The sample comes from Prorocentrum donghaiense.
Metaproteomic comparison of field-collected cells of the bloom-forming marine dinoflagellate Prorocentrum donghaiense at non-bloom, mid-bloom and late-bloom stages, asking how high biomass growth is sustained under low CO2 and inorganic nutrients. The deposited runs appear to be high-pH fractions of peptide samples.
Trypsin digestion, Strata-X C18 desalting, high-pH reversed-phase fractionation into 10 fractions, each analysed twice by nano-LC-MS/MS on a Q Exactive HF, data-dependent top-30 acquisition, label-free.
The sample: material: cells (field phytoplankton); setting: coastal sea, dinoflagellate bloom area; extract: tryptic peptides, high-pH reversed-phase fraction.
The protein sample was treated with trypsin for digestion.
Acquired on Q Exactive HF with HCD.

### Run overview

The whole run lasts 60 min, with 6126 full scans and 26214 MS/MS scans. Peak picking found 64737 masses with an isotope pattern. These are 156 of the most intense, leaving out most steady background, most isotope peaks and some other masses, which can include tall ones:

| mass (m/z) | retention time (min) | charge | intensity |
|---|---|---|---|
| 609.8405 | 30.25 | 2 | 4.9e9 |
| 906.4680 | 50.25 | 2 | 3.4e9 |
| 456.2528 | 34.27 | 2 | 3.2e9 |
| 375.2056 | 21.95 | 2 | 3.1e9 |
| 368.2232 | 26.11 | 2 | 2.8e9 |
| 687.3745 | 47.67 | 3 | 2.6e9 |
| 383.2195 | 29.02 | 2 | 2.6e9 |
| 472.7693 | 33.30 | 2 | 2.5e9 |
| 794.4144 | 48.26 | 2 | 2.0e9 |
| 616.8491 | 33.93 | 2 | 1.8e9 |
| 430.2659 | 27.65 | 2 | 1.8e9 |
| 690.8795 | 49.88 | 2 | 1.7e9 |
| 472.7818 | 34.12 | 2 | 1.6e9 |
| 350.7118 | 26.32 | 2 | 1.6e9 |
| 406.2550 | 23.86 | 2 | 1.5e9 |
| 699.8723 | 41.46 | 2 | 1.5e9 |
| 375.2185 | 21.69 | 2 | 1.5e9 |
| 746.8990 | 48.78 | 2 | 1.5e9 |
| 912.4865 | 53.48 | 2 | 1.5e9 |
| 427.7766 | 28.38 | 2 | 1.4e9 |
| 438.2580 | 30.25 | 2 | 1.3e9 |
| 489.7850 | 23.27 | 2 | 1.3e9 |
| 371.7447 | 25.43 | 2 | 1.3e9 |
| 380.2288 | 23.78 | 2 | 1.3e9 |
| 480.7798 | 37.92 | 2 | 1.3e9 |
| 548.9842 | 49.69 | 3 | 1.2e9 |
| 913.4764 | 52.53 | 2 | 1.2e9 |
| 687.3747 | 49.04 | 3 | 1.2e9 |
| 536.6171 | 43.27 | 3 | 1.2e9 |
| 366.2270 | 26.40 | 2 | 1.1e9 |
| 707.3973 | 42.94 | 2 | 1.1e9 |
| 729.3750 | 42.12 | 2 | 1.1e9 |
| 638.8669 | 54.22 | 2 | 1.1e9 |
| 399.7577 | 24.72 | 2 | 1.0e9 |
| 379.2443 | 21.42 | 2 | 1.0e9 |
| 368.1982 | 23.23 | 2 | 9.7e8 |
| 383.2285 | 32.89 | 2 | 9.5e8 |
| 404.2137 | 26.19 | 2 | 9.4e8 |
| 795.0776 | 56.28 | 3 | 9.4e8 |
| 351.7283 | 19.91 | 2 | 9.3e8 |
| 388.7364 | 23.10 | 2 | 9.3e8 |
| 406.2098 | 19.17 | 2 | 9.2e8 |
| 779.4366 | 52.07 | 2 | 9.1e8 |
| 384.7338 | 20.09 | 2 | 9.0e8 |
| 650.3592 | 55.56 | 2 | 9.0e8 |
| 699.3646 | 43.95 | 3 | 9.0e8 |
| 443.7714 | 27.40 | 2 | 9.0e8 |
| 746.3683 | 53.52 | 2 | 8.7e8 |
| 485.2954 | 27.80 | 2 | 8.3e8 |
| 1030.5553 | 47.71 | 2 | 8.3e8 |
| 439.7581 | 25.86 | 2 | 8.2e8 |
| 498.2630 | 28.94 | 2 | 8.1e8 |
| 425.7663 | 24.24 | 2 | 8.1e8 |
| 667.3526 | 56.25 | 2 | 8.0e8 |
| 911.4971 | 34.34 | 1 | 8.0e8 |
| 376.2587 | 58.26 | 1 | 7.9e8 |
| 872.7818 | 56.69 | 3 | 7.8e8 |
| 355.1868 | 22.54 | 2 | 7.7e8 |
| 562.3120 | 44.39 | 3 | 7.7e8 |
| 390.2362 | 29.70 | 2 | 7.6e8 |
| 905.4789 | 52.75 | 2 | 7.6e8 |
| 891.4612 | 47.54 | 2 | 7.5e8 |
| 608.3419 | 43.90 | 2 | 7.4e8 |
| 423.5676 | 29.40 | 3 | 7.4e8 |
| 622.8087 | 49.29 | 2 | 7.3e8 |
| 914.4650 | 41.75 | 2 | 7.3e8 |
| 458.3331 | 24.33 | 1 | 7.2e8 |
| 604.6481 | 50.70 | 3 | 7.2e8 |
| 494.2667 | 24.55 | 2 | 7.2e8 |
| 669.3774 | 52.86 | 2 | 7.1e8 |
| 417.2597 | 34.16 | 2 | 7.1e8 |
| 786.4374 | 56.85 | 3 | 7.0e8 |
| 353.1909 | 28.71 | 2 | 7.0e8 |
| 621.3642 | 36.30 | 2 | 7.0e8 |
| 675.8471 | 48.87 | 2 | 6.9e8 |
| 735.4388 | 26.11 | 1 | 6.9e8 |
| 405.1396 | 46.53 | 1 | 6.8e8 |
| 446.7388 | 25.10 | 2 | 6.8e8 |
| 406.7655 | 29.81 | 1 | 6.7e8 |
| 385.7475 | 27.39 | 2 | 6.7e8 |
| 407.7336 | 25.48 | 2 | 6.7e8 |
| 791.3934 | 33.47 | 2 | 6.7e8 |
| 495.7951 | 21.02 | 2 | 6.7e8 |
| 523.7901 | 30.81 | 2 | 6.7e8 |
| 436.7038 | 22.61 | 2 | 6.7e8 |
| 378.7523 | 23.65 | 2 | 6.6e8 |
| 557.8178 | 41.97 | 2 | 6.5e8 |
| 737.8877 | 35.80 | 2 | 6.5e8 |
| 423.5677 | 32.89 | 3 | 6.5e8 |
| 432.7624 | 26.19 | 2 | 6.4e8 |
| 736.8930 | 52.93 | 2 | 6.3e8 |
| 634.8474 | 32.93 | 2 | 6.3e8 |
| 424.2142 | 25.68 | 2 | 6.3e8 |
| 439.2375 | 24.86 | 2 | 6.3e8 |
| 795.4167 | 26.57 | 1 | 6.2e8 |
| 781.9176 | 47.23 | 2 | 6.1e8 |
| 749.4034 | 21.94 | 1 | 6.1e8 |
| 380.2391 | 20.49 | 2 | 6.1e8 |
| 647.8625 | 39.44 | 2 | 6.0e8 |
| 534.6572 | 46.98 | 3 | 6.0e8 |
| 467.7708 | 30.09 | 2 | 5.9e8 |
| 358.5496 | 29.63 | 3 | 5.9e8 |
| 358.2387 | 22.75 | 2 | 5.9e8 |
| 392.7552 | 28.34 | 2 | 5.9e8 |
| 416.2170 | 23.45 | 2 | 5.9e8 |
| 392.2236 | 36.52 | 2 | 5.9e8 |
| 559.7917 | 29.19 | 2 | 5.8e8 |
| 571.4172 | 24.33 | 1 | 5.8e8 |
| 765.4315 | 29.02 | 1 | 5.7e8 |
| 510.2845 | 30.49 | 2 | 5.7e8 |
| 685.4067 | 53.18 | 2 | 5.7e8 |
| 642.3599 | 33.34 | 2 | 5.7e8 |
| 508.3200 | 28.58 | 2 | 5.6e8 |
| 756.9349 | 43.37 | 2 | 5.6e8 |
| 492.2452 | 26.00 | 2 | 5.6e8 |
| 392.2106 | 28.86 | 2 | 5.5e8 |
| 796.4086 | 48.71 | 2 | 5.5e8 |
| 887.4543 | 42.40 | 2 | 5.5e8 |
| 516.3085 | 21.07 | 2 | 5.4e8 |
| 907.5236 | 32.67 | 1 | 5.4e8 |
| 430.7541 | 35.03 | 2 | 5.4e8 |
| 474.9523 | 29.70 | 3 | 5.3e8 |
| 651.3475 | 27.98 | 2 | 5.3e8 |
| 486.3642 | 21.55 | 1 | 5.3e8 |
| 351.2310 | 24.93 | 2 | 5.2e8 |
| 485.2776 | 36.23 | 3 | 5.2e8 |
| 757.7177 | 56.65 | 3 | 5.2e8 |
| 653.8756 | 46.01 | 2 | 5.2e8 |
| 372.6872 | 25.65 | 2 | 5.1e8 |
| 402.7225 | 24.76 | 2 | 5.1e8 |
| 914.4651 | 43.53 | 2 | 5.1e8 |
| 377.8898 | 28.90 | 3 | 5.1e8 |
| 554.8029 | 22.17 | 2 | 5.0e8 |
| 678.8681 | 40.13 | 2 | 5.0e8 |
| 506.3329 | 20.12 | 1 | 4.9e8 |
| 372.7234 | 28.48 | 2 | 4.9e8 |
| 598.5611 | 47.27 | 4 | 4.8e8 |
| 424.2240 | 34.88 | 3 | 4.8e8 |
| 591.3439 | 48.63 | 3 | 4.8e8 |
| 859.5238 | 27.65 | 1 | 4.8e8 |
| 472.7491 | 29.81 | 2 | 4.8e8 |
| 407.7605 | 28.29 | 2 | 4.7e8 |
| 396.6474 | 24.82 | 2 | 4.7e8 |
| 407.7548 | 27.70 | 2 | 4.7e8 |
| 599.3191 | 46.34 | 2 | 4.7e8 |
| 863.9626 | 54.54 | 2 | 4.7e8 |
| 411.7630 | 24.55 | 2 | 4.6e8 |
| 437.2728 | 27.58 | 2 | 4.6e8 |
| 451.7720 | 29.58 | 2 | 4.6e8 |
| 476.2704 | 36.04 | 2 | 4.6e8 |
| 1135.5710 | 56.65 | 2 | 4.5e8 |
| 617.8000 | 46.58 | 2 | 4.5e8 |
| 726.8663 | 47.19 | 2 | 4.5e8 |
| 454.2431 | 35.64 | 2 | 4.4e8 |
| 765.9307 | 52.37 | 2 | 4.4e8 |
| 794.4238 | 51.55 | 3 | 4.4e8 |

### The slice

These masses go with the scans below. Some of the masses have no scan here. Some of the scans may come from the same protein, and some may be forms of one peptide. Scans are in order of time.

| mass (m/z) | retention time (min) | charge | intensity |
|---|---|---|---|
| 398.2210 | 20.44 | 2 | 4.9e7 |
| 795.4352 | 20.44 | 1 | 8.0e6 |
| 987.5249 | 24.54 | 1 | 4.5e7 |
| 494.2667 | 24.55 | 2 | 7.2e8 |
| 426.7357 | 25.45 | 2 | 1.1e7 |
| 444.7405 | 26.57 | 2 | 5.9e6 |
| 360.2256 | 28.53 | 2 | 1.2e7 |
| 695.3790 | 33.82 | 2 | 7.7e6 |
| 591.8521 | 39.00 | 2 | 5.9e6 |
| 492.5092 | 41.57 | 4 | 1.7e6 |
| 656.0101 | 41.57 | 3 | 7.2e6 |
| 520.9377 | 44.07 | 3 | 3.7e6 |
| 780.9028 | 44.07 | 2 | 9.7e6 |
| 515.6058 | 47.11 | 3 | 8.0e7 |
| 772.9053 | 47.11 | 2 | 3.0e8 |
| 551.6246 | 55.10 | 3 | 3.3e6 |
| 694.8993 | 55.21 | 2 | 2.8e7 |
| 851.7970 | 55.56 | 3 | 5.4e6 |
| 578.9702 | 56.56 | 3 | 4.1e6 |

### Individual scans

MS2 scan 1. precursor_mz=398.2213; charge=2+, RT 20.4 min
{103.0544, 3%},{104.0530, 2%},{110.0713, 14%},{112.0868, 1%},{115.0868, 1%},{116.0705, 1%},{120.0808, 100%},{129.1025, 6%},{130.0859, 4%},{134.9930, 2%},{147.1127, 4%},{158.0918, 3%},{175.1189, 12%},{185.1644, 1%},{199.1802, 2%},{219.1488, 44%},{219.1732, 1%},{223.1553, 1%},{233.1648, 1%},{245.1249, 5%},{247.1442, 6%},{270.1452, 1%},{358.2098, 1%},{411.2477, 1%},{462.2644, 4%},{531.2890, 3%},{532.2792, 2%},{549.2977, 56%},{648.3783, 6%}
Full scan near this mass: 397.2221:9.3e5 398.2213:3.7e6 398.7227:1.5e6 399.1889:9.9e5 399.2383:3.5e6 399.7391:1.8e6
Top hit: FVSSLSR - confident, 98%
Source protein: Uncharacterized protein (PCOR1329_LOCUS34510, A0ABN9T128, Prorocentrum cordatum)
Ion assignments:
- 120.0808: imm F
- 549.2977: y5
- 219.1488: a2
- 175.1189: y1
- 247.1442: b2
- 245.1249: y2-NH3
- 462.2644: y4
- 158.0918: y1-NH3
- 531.2890: y5-H2O
- 532.2792: y5-NH3
- 112.0868: imm R-NH3
- 358.2098: y3-NH3

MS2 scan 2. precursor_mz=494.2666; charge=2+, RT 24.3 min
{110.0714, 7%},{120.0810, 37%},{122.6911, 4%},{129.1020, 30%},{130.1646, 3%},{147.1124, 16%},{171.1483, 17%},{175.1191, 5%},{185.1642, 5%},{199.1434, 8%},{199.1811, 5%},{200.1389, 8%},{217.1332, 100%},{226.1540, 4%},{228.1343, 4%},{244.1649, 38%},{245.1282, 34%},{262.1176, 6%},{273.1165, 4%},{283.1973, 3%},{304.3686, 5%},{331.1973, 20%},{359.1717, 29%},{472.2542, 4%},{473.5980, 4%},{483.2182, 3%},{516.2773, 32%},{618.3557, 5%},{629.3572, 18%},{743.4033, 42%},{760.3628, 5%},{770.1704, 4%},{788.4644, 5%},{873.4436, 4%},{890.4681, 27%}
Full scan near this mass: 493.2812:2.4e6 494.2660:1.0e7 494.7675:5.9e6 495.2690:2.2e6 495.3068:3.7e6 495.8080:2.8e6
Top hit: PFNIGQSPK - confident, 99%
Source protein: Uncharacterized protein (PCOR1329_LOCUS85233, A0ABN9YHD5, Prorocentrum cordatum)
Ion assignments:
- 217.1332: a2
- 743.4033: y7
- 244.1649: y2
- 120.0810: imm F
- 245.1282: b2
- 516.2773: y5
- 129.1020: y1-H2O
- 359.1717: b3
- 890.4681: y8
- 331.1973: y3
- 629.3572: y6
- 147.1124: y1
- 200.1389: int NI-CO
- 262.1176: int FN
- 873.4436: y8-NH3
- 226.1540: y2-H2O
- 273.1165: int GQS
- 228.1343: int NI
- 472.2542: b4

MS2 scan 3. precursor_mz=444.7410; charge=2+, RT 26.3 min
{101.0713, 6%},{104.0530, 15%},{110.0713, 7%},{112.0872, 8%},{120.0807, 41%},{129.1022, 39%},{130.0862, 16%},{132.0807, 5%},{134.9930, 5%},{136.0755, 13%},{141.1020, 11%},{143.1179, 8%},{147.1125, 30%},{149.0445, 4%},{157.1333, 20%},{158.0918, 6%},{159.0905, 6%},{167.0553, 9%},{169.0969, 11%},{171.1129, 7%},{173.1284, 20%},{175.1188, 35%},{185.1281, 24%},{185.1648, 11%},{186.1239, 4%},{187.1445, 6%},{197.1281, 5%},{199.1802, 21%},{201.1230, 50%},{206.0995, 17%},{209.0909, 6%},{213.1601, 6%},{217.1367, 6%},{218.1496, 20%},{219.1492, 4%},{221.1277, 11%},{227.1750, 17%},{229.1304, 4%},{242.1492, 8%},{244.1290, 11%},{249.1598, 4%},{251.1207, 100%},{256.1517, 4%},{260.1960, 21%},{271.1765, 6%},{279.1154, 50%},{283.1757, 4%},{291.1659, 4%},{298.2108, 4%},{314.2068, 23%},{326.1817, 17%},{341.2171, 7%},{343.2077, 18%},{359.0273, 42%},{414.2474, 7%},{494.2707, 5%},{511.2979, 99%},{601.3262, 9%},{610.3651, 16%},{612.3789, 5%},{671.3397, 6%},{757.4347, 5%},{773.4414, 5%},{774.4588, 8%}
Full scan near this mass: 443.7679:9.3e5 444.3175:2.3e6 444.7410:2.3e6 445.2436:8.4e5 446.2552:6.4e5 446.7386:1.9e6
Top hit: MFVPAPAR - fairly confident, 95%
Source protein: Peptidase A1 domain-containing protein (PCOR1329_LOCUS46869, A0ABN9UCK9, Prorocentrum cordatum)
Ion assignments:
- 251.1207: a2
- 511.2979: y5
- 279.1154: b2
- 120.0807: imm F
- 175.1188: y1
- 343.2077: y3
- 326.1817: y3-NH3
- 610.3651: y6
- 104.0530: imm M
- 169.0969: int PA
- 141.1020: int PA-CO
- 112.0872: imm R-NH3
- 414.2474: y4
- 158.0918: y1-NH3
- 494.2707: y5-NH3
- 197.1281: int VP
- 757.4347: y7
- 229.1304: y2-NH3
- 256.1517: y5++

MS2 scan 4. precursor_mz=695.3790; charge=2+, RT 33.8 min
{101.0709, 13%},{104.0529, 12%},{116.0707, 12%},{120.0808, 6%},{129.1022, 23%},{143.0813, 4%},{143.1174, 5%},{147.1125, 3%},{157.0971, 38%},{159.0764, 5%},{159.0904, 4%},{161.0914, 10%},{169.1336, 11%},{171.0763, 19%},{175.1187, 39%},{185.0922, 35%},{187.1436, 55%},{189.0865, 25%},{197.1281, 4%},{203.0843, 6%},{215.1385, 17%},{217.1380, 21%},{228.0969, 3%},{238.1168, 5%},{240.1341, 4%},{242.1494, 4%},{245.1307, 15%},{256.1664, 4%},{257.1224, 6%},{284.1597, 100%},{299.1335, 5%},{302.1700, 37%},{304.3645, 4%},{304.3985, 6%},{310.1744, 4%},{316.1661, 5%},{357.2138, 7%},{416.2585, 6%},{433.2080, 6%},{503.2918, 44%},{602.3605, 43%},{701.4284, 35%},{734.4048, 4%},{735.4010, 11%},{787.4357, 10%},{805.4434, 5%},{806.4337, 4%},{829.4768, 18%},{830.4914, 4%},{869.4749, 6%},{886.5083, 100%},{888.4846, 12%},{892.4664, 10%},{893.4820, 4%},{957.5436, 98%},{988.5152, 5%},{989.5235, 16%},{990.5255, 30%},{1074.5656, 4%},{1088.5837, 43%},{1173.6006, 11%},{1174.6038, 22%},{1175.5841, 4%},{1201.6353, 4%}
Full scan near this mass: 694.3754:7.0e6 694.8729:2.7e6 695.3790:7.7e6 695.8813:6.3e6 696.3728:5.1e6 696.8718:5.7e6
Top hit: STLMAGQVVSLQR - confident, 99%
Source protein: phosphogluconate dehydrogenase (NADP(+)-dependent, decarboxylating) (PCOR1329_LOCUS46304, A0ABN9UAS0, Prorocentrum cordatum)
Ion assignments:
- 886.5083: y8
- 284.1597: b3-H2O
- 957.5436: y9
- 187.1436: int TL-CO
- 503.2918: y4
- 1088.5837: y10
- 602.3605: y5
- 175.1187: y1
- 302.1700: b3
- 701.4284: y6
- 189.0865: b2
- 217.1380: int LM-CO
- 171.0763: b2-H2O
- 215.1385: int TL
- 245.1307: int LM
- 101.0709: imm Q
- 104.0529: imm M
- 161.0914: a2
- 433.2080: b4
- 257.1224: int AGQ
- 869.4749: y8-NH3
- 203.0843: int MA
- 416.2585: y3
- 316.1661: int LMA
- 197.1281: int TL-H2O
- 242.1494: int LQ

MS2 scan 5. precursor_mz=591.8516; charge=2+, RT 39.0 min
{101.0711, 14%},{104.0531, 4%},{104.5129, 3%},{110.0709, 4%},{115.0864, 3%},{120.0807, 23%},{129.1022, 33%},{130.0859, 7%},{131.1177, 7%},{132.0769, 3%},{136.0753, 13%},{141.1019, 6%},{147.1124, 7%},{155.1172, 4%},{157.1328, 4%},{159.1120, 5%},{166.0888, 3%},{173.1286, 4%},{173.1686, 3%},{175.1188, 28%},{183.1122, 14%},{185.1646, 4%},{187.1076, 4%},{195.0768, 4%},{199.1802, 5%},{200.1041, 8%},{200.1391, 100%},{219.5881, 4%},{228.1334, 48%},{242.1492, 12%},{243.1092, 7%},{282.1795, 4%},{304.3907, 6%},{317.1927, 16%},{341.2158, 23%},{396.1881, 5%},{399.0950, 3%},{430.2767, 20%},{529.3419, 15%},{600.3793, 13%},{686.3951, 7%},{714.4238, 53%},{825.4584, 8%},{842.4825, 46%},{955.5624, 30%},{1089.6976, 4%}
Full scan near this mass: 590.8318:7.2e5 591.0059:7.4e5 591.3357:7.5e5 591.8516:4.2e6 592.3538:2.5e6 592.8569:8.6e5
Top hit: NLLQNAVIAAR - confident, 99%
Source protein: fumarate hydratase (PCOR1329_LOCUS29434, A0ABN9SH53, Prorocentrum cordatum)
Ion assignments:
- 200.1391: a2
- 714.4238: y7
- 228.1334: b2
- 842.4825: y8
- 955.5624: y9
- 175.1188: y1
- 341.2158: b3
- 430.2767: y4
- 317.1927: y3
- 529.3419: y5
- 101.0711: imm Q
- 600.3793: y6
- 242.1492: int LQ
- 825.4584: y8-NH3
- 243.1092: int QN

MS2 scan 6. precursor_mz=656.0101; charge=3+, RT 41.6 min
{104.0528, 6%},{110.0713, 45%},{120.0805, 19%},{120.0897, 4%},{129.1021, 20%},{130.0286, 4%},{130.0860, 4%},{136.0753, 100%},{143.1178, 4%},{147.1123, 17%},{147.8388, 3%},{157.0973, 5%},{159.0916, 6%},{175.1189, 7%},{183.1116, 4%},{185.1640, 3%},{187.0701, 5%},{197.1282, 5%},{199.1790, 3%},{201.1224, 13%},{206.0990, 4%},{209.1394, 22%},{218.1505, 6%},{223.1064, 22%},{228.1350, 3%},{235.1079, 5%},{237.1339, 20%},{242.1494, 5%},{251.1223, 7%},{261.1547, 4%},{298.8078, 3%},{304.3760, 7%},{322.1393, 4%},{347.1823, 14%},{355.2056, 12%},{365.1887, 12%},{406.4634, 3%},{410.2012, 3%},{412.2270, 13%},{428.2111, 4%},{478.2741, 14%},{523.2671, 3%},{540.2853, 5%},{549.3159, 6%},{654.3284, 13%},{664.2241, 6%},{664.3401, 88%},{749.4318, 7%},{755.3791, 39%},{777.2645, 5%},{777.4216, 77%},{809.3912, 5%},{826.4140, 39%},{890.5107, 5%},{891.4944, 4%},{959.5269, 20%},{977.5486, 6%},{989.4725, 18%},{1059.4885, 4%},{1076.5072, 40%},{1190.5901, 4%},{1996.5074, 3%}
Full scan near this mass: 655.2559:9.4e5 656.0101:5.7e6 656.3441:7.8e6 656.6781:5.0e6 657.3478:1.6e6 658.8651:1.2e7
Top hit: HVQIADIISYATNQGHAK - confident, 99%
Source protein: SDR family NAD(P)-dependent oxidoreductase (PCOR1329_LOCUS4708, A0ABN9PSP8, Prorocentrum cordatum)
Ion assignments:
- 136.0753: imm Y
- 664.3401: b6
- 777.4216: b7
- 110.0713: imm H
- 1076.5072: y10
- 826.4140: y8
- 755.3791: y7
- 209.1394: a2
- 129.1021: y1-H2O
- 959.5269: b9-H2O
- 237.1339: b2
- 989.4725: y9
- 147.1123: y1
- 478.2741: b4
- 347.1823: b3-H2O
- 201.1224: y2-NH3
- 412.2270: y4
- 654.3284: y6
- 355.2056: y3
- 365.1887: b3
- 749.4318: a7
- 218.1505: y2
- 549.3159: b5
- 977.5486: b9
- 187.0701: int AD
- 540.2853: y5
- 809.3912: y8-NH3
- 890.5107: b8
- 242.1494: int QI
- 235.1079: int YA
- 130.0860: y1-NH3
- 1059.4885: y10-NH3
- 322.1393: int SYA
- 428.2111: int QIAD
- 228.1350: int VQ
- 523.2671: y5-NH3

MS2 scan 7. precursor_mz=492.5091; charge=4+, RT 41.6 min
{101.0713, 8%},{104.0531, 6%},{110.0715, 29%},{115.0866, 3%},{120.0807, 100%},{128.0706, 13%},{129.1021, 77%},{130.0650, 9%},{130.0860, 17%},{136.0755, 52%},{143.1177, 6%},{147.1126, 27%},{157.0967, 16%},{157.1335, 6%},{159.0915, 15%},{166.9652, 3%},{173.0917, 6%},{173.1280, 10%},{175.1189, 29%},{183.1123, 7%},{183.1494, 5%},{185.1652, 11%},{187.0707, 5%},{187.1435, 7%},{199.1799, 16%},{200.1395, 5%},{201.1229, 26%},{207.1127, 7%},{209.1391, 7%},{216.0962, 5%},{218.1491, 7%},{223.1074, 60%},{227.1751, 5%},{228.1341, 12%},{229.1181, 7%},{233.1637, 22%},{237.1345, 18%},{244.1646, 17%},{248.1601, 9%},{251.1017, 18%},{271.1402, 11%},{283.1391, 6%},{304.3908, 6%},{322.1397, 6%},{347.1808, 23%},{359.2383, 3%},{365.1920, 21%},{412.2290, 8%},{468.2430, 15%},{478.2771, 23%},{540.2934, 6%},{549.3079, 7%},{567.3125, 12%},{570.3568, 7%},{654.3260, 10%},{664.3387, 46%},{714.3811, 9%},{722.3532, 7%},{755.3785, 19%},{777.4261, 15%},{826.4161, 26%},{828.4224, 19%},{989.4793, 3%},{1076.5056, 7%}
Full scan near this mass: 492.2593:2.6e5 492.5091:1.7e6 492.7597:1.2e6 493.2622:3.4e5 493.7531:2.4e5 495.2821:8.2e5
Top hit: HVQIADIISYATNQGHAK as its M+1 isotope - confident, 99%
Source protein: SDR family NAD(P)-dependent oxidoreductase (PCOR1329_LOCUS4708, A0ABN9PSP8, Prorocentrum cordatum)
Ion assignments:
- 129.1021: y1-H2O
- 136.0755: imm Y
- 664.3387: b6
- 110.0715: imm H
- 147.1126: y1
- 201.1229: y2-NH3
- 826.4161: y8
- 347.1808: b3-H2O
- 478.2771: b4
- 365.1920: b3
- 755.3785: y7
- 237.1345: b2
- 130.0860: y1-NH3
- 777.4261: b7
- 654.3260: y6
- 101.0713: imm Q
- 412.2290: y4
- 209.1391: a2
- 549.3079: b5
- 1076.5056: y10
- 218.1491: y2
- 322.1397: int SYA
- 540.2934: y5
- 200.1395: y2-H2O
- 989.4793: y9

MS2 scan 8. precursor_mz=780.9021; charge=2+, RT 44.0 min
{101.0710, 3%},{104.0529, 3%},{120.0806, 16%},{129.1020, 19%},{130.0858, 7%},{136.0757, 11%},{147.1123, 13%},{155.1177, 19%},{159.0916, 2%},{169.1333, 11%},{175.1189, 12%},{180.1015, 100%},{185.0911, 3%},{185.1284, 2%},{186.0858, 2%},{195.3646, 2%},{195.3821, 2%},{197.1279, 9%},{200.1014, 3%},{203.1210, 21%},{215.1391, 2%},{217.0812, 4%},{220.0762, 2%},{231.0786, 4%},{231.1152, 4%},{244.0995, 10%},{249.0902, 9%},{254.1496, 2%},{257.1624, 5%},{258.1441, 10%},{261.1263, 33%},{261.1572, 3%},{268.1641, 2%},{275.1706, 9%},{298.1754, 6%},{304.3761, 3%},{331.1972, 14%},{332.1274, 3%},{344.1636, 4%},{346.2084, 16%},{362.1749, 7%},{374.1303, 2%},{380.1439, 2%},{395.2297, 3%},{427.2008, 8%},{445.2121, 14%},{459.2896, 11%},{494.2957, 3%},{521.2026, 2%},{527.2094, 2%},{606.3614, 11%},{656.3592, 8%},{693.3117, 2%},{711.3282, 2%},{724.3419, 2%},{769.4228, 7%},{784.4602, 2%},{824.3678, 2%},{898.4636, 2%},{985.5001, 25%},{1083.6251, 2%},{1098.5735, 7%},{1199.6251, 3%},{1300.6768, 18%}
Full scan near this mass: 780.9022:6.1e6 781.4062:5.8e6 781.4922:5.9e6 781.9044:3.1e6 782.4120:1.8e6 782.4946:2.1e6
Top hit: IM(+15.99)TTISEYFLAQK - confident, 99%
Source protein: Superoxide dismutase (PCOR1329_LOCUS57460, A0ABN9VJ71, Prorocentrum cordatum)
Ion assignments:
- 261.1263: b2
- 985.5001: y8
- 129.1020: y1-H2O
- 1300.6768: y11
- 346.2084: y3
- 120.0806: imm F
- 445.2121: b4-H2O
- 147.1123: y1
- 459.2896: y4
- 606.3614: y5
- 136.0757: imm Y
- 258.1441: y2-NH3
- 275.1706: y2
- 197.1279: b2-CH4SO
- 249.0902: int M(+15.99)T
- 130.0858: y1-NH3
- 1098.5735: y9
- 362.1749: b3
- 769.4228: y6
- 298.1754: b3-CH4SO
- 257.1624: y2-H2O
- 231.0786: int M(+15.99)T-H2O
- 344.1636: b3-H2O
- 217.0812: int SE
- 104.0529: imm M
- 200.1014: int AQ
- 101.0710: imm Q
- 261.1572: int FL
- 1199.6251: y10
- 380.1439: int SEY
- 185.1284: int LA
- 898.4636: y7
- 527.2094: int SEYF
- 215.1391: int TI

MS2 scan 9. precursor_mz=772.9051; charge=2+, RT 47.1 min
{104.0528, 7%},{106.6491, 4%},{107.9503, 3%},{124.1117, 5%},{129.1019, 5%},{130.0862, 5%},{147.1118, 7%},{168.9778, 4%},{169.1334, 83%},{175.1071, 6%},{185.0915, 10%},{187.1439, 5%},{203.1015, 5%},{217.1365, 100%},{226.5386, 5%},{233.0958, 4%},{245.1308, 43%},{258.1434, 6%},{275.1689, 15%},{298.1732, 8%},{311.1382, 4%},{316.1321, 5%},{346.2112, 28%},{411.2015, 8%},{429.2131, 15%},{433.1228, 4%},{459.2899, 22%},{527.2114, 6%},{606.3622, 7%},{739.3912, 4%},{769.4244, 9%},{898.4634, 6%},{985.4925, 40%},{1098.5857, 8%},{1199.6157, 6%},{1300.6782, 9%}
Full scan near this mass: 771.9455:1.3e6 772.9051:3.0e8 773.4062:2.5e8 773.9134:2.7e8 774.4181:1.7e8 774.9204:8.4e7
Compared with scan 8, this peptide measures about 15.99 Da lighter. Shared peaks include scan 8's y3, y4, y5, y6, y7, y8, y9 and y11. Shifted by that mass: that scan's b2 to 245.1308.
Top hit: IMTTISEYFLAQK - confident, 99%
Source protein: Superoxide dismutase (PCOR1329_LOCUS57460, A0ABN9VJ71, Prorocentrum cordatum)
Ion assignments:
- 217.1365: a2
- 245.1308: b2
- 985.4925: y8
- 346.2112: y3
- 459.2899: y4
- 275.1689: y2
- 429.2131: b4-H2O
- 185.0915: int TT-H2O
- 769.4244: y6
- 1300.6782: y11
- 1098.5857: y9
- 147.1118: y1
- 104.0528: imm M
- 606.3622: y5
- 175.1071: int TT-CO
- 1199.6157: b10
- 527.2114: int SEYF
- 898.4634: y7
- 258.1434: y2-NH3
- 130.0862: y1-NH3
- 129.1019: y1-H2O
- 203.1015: int TT
- 311.1382: int YF
- 233.0958: int MT

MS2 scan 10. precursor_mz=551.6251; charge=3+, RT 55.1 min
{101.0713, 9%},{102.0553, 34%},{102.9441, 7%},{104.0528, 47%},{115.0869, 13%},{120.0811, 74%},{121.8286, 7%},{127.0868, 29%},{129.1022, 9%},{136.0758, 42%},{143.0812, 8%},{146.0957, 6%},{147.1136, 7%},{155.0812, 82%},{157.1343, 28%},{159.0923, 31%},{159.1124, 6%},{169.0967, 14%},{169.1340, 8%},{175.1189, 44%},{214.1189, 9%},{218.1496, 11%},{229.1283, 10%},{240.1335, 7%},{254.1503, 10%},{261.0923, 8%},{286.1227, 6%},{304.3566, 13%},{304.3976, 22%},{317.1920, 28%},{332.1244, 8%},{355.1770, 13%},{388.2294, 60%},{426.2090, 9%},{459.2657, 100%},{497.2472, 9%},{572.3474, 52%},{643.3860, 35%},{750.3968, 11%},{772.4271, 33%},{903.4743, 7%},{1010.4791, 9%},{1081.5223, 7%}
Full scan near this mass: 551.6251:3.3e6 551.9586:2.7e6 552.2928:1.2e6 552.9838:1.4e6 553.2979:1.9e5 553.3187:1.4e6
Top hit: GPVPAWAAMEALAAAAR - confident, 99%
Source protein: Dolichol kinase (PCOR1329_LOCUS57483, A0ABN9VHU6, Prorocentrum cordatum)
Ion assignments:
- 459.2657: y5
- 155.0812: b2
- 388.2294: y4
- 572.3474: y6
- 104.0528: imm M
- 175.1189: y1
- 643.3860: y7
- 102.0553: imm E
- 772.4271: y8
- 159.0923: imm W
- 127.0868: a2
- 317.1920: y3
- 169.0967: int PA
- 115.0869: int AA-CO
- 355.1770: int PAW
- 750.3968: b8
- 229.1283: y2-NH3
- 254.1503: b3
- 214.1189: int AAA
- 497.2472: int PAWAA
- 1010.4791: b10
- 261.0923: int ME
- 143.0812: int AA
- 332.1244: int AME
- 903.4743: y9
- 1081.5223: b11

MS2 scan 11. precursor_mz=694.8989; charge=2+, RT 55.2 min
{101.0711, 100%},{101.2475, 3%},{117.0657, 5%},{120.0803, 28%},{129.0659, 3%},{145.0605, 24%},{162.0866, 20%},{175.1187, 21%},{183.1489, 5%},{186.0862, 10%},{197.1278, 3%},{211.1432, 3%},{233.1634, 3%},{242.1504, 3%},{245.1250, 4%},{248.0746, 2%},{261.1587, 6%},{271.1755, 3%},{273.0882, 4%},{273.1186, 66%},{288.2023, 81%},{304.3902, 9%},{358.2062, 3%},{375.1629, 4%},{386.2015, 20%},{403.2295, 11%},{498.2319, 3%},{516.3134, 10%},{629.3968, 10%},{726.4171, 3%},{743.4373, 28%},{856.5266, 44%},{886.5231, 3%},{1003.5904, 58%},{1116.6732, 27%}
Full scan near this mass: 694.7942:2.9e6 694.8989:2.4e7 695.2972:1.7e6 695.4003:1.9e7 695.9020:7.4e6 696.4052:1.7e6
Top hit: SGQLFLNLLDLR - confident, 99%
Source protein: PAS domain-containing protein (PCOR1329_LOCUS55467, A0ABN9V7Q1, Prorocentrum cordatum)
Ion assignments:
- 101.0711: imm Q
- 288.2023: y2
- 273.1186: b3
- 1003.5904: y8
- 856.5266: y7
- 120.0803: imm F
- 743.4373: y6
- 1116.6732: y9
- 145.0605: b2
- 175.1187: y1
- 386.2015: b4
- 403.2295: y3
- 516.3134: y4
- 186.0862: int GQ
- 629.3968: y5
- 261.1587: int LF
- 117.0657: a2
- 245.1250: a3
- 358.2062: a4
- 271.1755: y2-NH3
- 233.1634: int LF-CO
- 726.4171: y6-NH3
- 242.1504: int QL

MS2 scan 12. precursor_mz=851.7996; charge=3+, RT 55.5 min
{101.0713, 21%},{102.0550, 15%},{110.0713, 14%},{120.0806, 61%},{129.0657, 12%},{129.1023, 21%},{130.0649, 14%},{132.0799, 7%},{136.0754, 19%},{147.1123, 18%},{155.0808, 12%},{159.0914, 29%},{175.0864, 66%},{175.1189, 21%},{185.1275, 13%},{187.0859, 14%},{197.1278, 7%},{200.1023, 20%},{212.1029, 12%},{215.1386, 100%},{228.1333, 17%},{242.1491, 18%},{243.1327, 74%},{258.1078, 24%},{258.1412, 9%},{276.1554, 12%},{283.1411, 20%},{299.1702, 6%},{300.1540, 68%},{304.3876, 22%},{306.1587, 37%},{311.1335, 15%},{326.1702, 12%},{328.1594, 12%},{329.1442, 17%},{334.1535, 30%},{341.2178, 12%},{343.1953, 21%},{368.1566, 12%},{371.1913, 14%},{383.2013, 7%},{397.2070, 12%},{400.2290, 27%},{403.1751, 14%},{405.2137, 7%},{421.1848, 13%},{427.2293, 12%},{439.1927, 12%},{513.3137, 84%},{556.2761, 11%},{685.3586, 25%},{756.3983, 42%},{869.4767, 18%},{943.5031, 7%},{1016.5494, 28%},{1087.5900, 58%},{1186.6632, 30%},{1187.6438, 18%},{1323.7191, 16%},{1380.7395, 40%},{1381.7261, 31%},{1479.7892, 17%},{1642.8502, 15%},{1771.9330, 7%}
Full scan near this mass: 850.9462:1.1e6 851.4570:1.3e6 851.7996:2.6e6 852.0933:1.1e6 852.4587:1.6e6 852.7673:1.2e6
Top hit: LEGAAGAVLQYVGHVAFIAGDLPQR as its M+1 isotope - fairly confident, 90%
Source protein: K Homology domain-containing protein (PCOR1329_LOCUS58336, A0ABN9VL78, Prorocentrum cordatum)
Ion assignments:
- 215.1386: a2
- 513.3137: y4
- 243.1327: b2
- 300.1540: b3
- 120.0806: imm F
- 1087.5900: y10
- 756.3983: y7
- 1380.7395: y13
- 306.1587: y5-NH3++
- 1186.6632: y11
- 1016.5494: y9
- 400.2290: y3
- 685.3586: y6
- 258.1078: int EGA
- 175.1189: y1
- 343.1953: a4
- 101.0713: imm Q
- 200.1023: int GAA
- 136.0754: imm Y
- 242.1491: int LQ
- 869.4767: y8
- 228.1333: int GAV
- 1479.7892: y14
- 329.1442: int EGAA
- 1323.7191: y12
- 1642.8502: y15
- 102.0550: imm E
- 110.0713: imm H
- 371.1913: b4
- 185.1275: int IA
- 129.0657: int GA
- 341.2178: int VLQ
- 326.1702: int DLP
- 383.2013: y3-NH3
- 405.2137: int LQY
- 299.1702: int AGAV

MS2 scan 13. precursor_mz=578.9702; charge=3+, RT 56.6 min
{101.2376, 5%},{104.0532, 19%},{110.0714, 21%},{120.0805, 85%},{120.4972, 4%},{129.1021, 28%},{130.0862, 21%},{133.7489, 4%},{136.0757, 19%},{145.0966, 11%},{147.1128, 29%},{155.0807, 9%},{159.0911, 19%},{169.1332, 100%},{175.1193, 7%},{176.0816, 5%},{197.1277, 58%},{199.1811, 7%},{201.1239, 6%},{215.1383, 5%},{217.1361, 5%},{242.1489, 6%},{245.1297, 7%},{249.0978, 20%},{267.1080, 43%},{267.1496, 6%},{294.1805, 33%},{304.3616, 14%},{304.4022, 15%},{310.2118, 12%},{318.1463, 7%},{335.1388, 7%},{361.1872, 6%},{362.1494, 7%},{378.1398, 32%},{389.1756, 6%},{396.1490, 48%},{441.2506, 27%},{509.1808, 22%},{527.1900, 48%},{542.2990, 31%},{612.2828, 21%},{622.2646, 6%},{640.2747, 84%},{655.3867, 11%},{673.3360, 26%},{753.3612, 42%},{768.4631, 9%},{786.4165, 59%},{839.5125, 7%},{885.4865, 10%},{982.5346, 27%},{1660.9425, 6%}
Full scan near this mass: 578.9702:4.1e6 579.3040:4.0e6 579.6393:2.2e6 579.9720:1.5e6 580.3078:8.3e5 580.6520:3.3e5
Top hit: EHEMLIPVLMTFFK - confident, 99%
Source protein: GRIP domain-containing protein (PCOR1329_LOCUS2634, A0ABN9PJP8, Prorocentrum cordatum)
Ion assignments:
- 169.1332: int PV-CO
- 120.0805: imm F
- 640.2747: b5
- 786.4165: y6
- 197.1277: int PV
- 527.1900: b4
- 396.1490: b3
- 267.1080: b2
- 753.3612: b6
- 294.1805: y2
- 378.1398: b3-H2O
- 542.2990: y4
- 147.1128: y1
- 129.1021: y1-H2O
- 441.2506: y3
- 982.5346: y8
- 673.3360: y5
- 509.1808: b4-H2O
- 130.0862: y1-NH3
- 612.2828: a5
- 110.0714: imm H
- 249.0978: b2-H2O
- 104.0532: imm M
- 310.2118: int IPV
- 885.4865: y7
- 245.1297: int ML
- 622.2646: b5-H2O
- 217.1361: int ML-CO

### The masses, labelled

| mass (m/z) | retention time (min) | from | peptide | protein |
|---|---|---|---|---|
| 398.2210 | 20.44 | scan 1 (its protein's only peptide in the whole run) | FVSSLSR | Uncharacterized protein (A0ABN9T128) (rests on one peptide) |
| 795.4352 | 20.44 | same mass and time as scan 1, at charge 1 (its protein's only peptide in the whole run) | FVSSLSR | Uncharacterized protein (A0ABN9T128) (rests on one peptide) |
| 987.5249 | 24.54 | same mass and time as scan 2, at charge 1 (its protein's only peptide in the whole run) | PFNIGQSPK | Uncharacterized protein (A0ABN9YHD5) (rests on one peptide) |
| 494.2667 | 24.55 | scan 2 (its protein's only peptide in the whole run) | PFNIGQSPK | Uncharacterized protein (A0ABN9YHD5) (rests on one peptide) |
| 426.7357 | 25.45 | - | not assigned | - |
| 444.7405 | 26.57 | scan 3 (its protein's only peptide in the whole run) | MFVPAPAR | Peptidase A1 domain-containing protein (A0ABN9UCK9) (rests on one peptide) |
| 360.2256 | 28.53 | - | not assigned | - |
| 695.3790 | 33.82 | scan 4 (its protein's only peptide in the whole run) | STLMAGQVVSLQR | phosphogluconate dehydrogenase (NADP(+)-dependent, decarboxylating) (A0ABN9UAS0) (rests on one peptide) |
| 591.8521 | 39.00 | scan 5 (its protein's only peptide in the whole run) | NLLQNAVIAAR | fumarate hydratase (A0ABN9SH53) (rests on one peptide) |
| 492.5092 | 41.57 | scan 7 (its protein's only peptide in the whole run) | HVQIADIISYATNQGHAK as its M+1 isotope | SDR family NAD(P)-dependent oxidoreductase (A0ABN9PSP8) (rests on one peptide) |
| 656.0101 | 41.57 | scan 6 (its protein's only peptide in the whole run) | HVQIADIISYATNQGHAK | SDR family NAD(P)-dependent oxidoreductase (A0ABN9PSP8) (rests on one peptide) |
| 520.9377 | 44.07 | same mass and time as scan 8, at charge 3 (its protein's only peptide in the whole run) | IM(+15.99)TTISEYFLAQK | Superoxide dismutase (A0ABN9VJ71) (rests on one peptide) |
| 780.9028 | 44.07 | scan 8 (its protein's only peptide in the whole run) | IM(+15.99)TTISEYFLAQK | Superoxide dismutase (A0ABN9VJ71) (rests on one peptide) |
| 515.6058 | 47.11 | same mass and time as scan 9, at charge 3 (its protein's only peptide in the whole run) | IMTTISEYFLAQK | Superoxide dismutase (A0ABN9VJ71) (rests on one peptide) |
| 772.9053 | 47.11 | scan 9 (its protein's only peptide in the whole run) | IMTTISEYFLAQK | Superoxide dismutase (A0ABN9VJ71) (rests on one peptide) |
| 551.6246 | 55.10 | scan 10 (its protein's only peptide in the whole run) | GPVPAWAAMEALAAAAR | Dolichol kinase (A0ABN9VHU6) (rests on one peptide) |
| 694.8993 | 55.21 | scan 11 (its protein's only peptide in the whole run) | SGQLFLNLLDLR | PAS domain-containing protein (A0ABN9V7Q1) (rests on one peptide) |
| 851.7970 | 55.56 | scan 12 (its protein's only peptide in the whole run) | LEGAAGAVLQYVGHVAFIAGDLPQR as its M+1 isotope | K Homology domain-containing protein (A0ABN9VL78) (rests on one peptide) |
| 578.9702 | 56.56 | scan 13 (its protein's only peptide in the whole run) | EHEMLIPVLMTFFK | GRIP domain-containing protein (A0ABN9PJP8) (rests on one peptide) |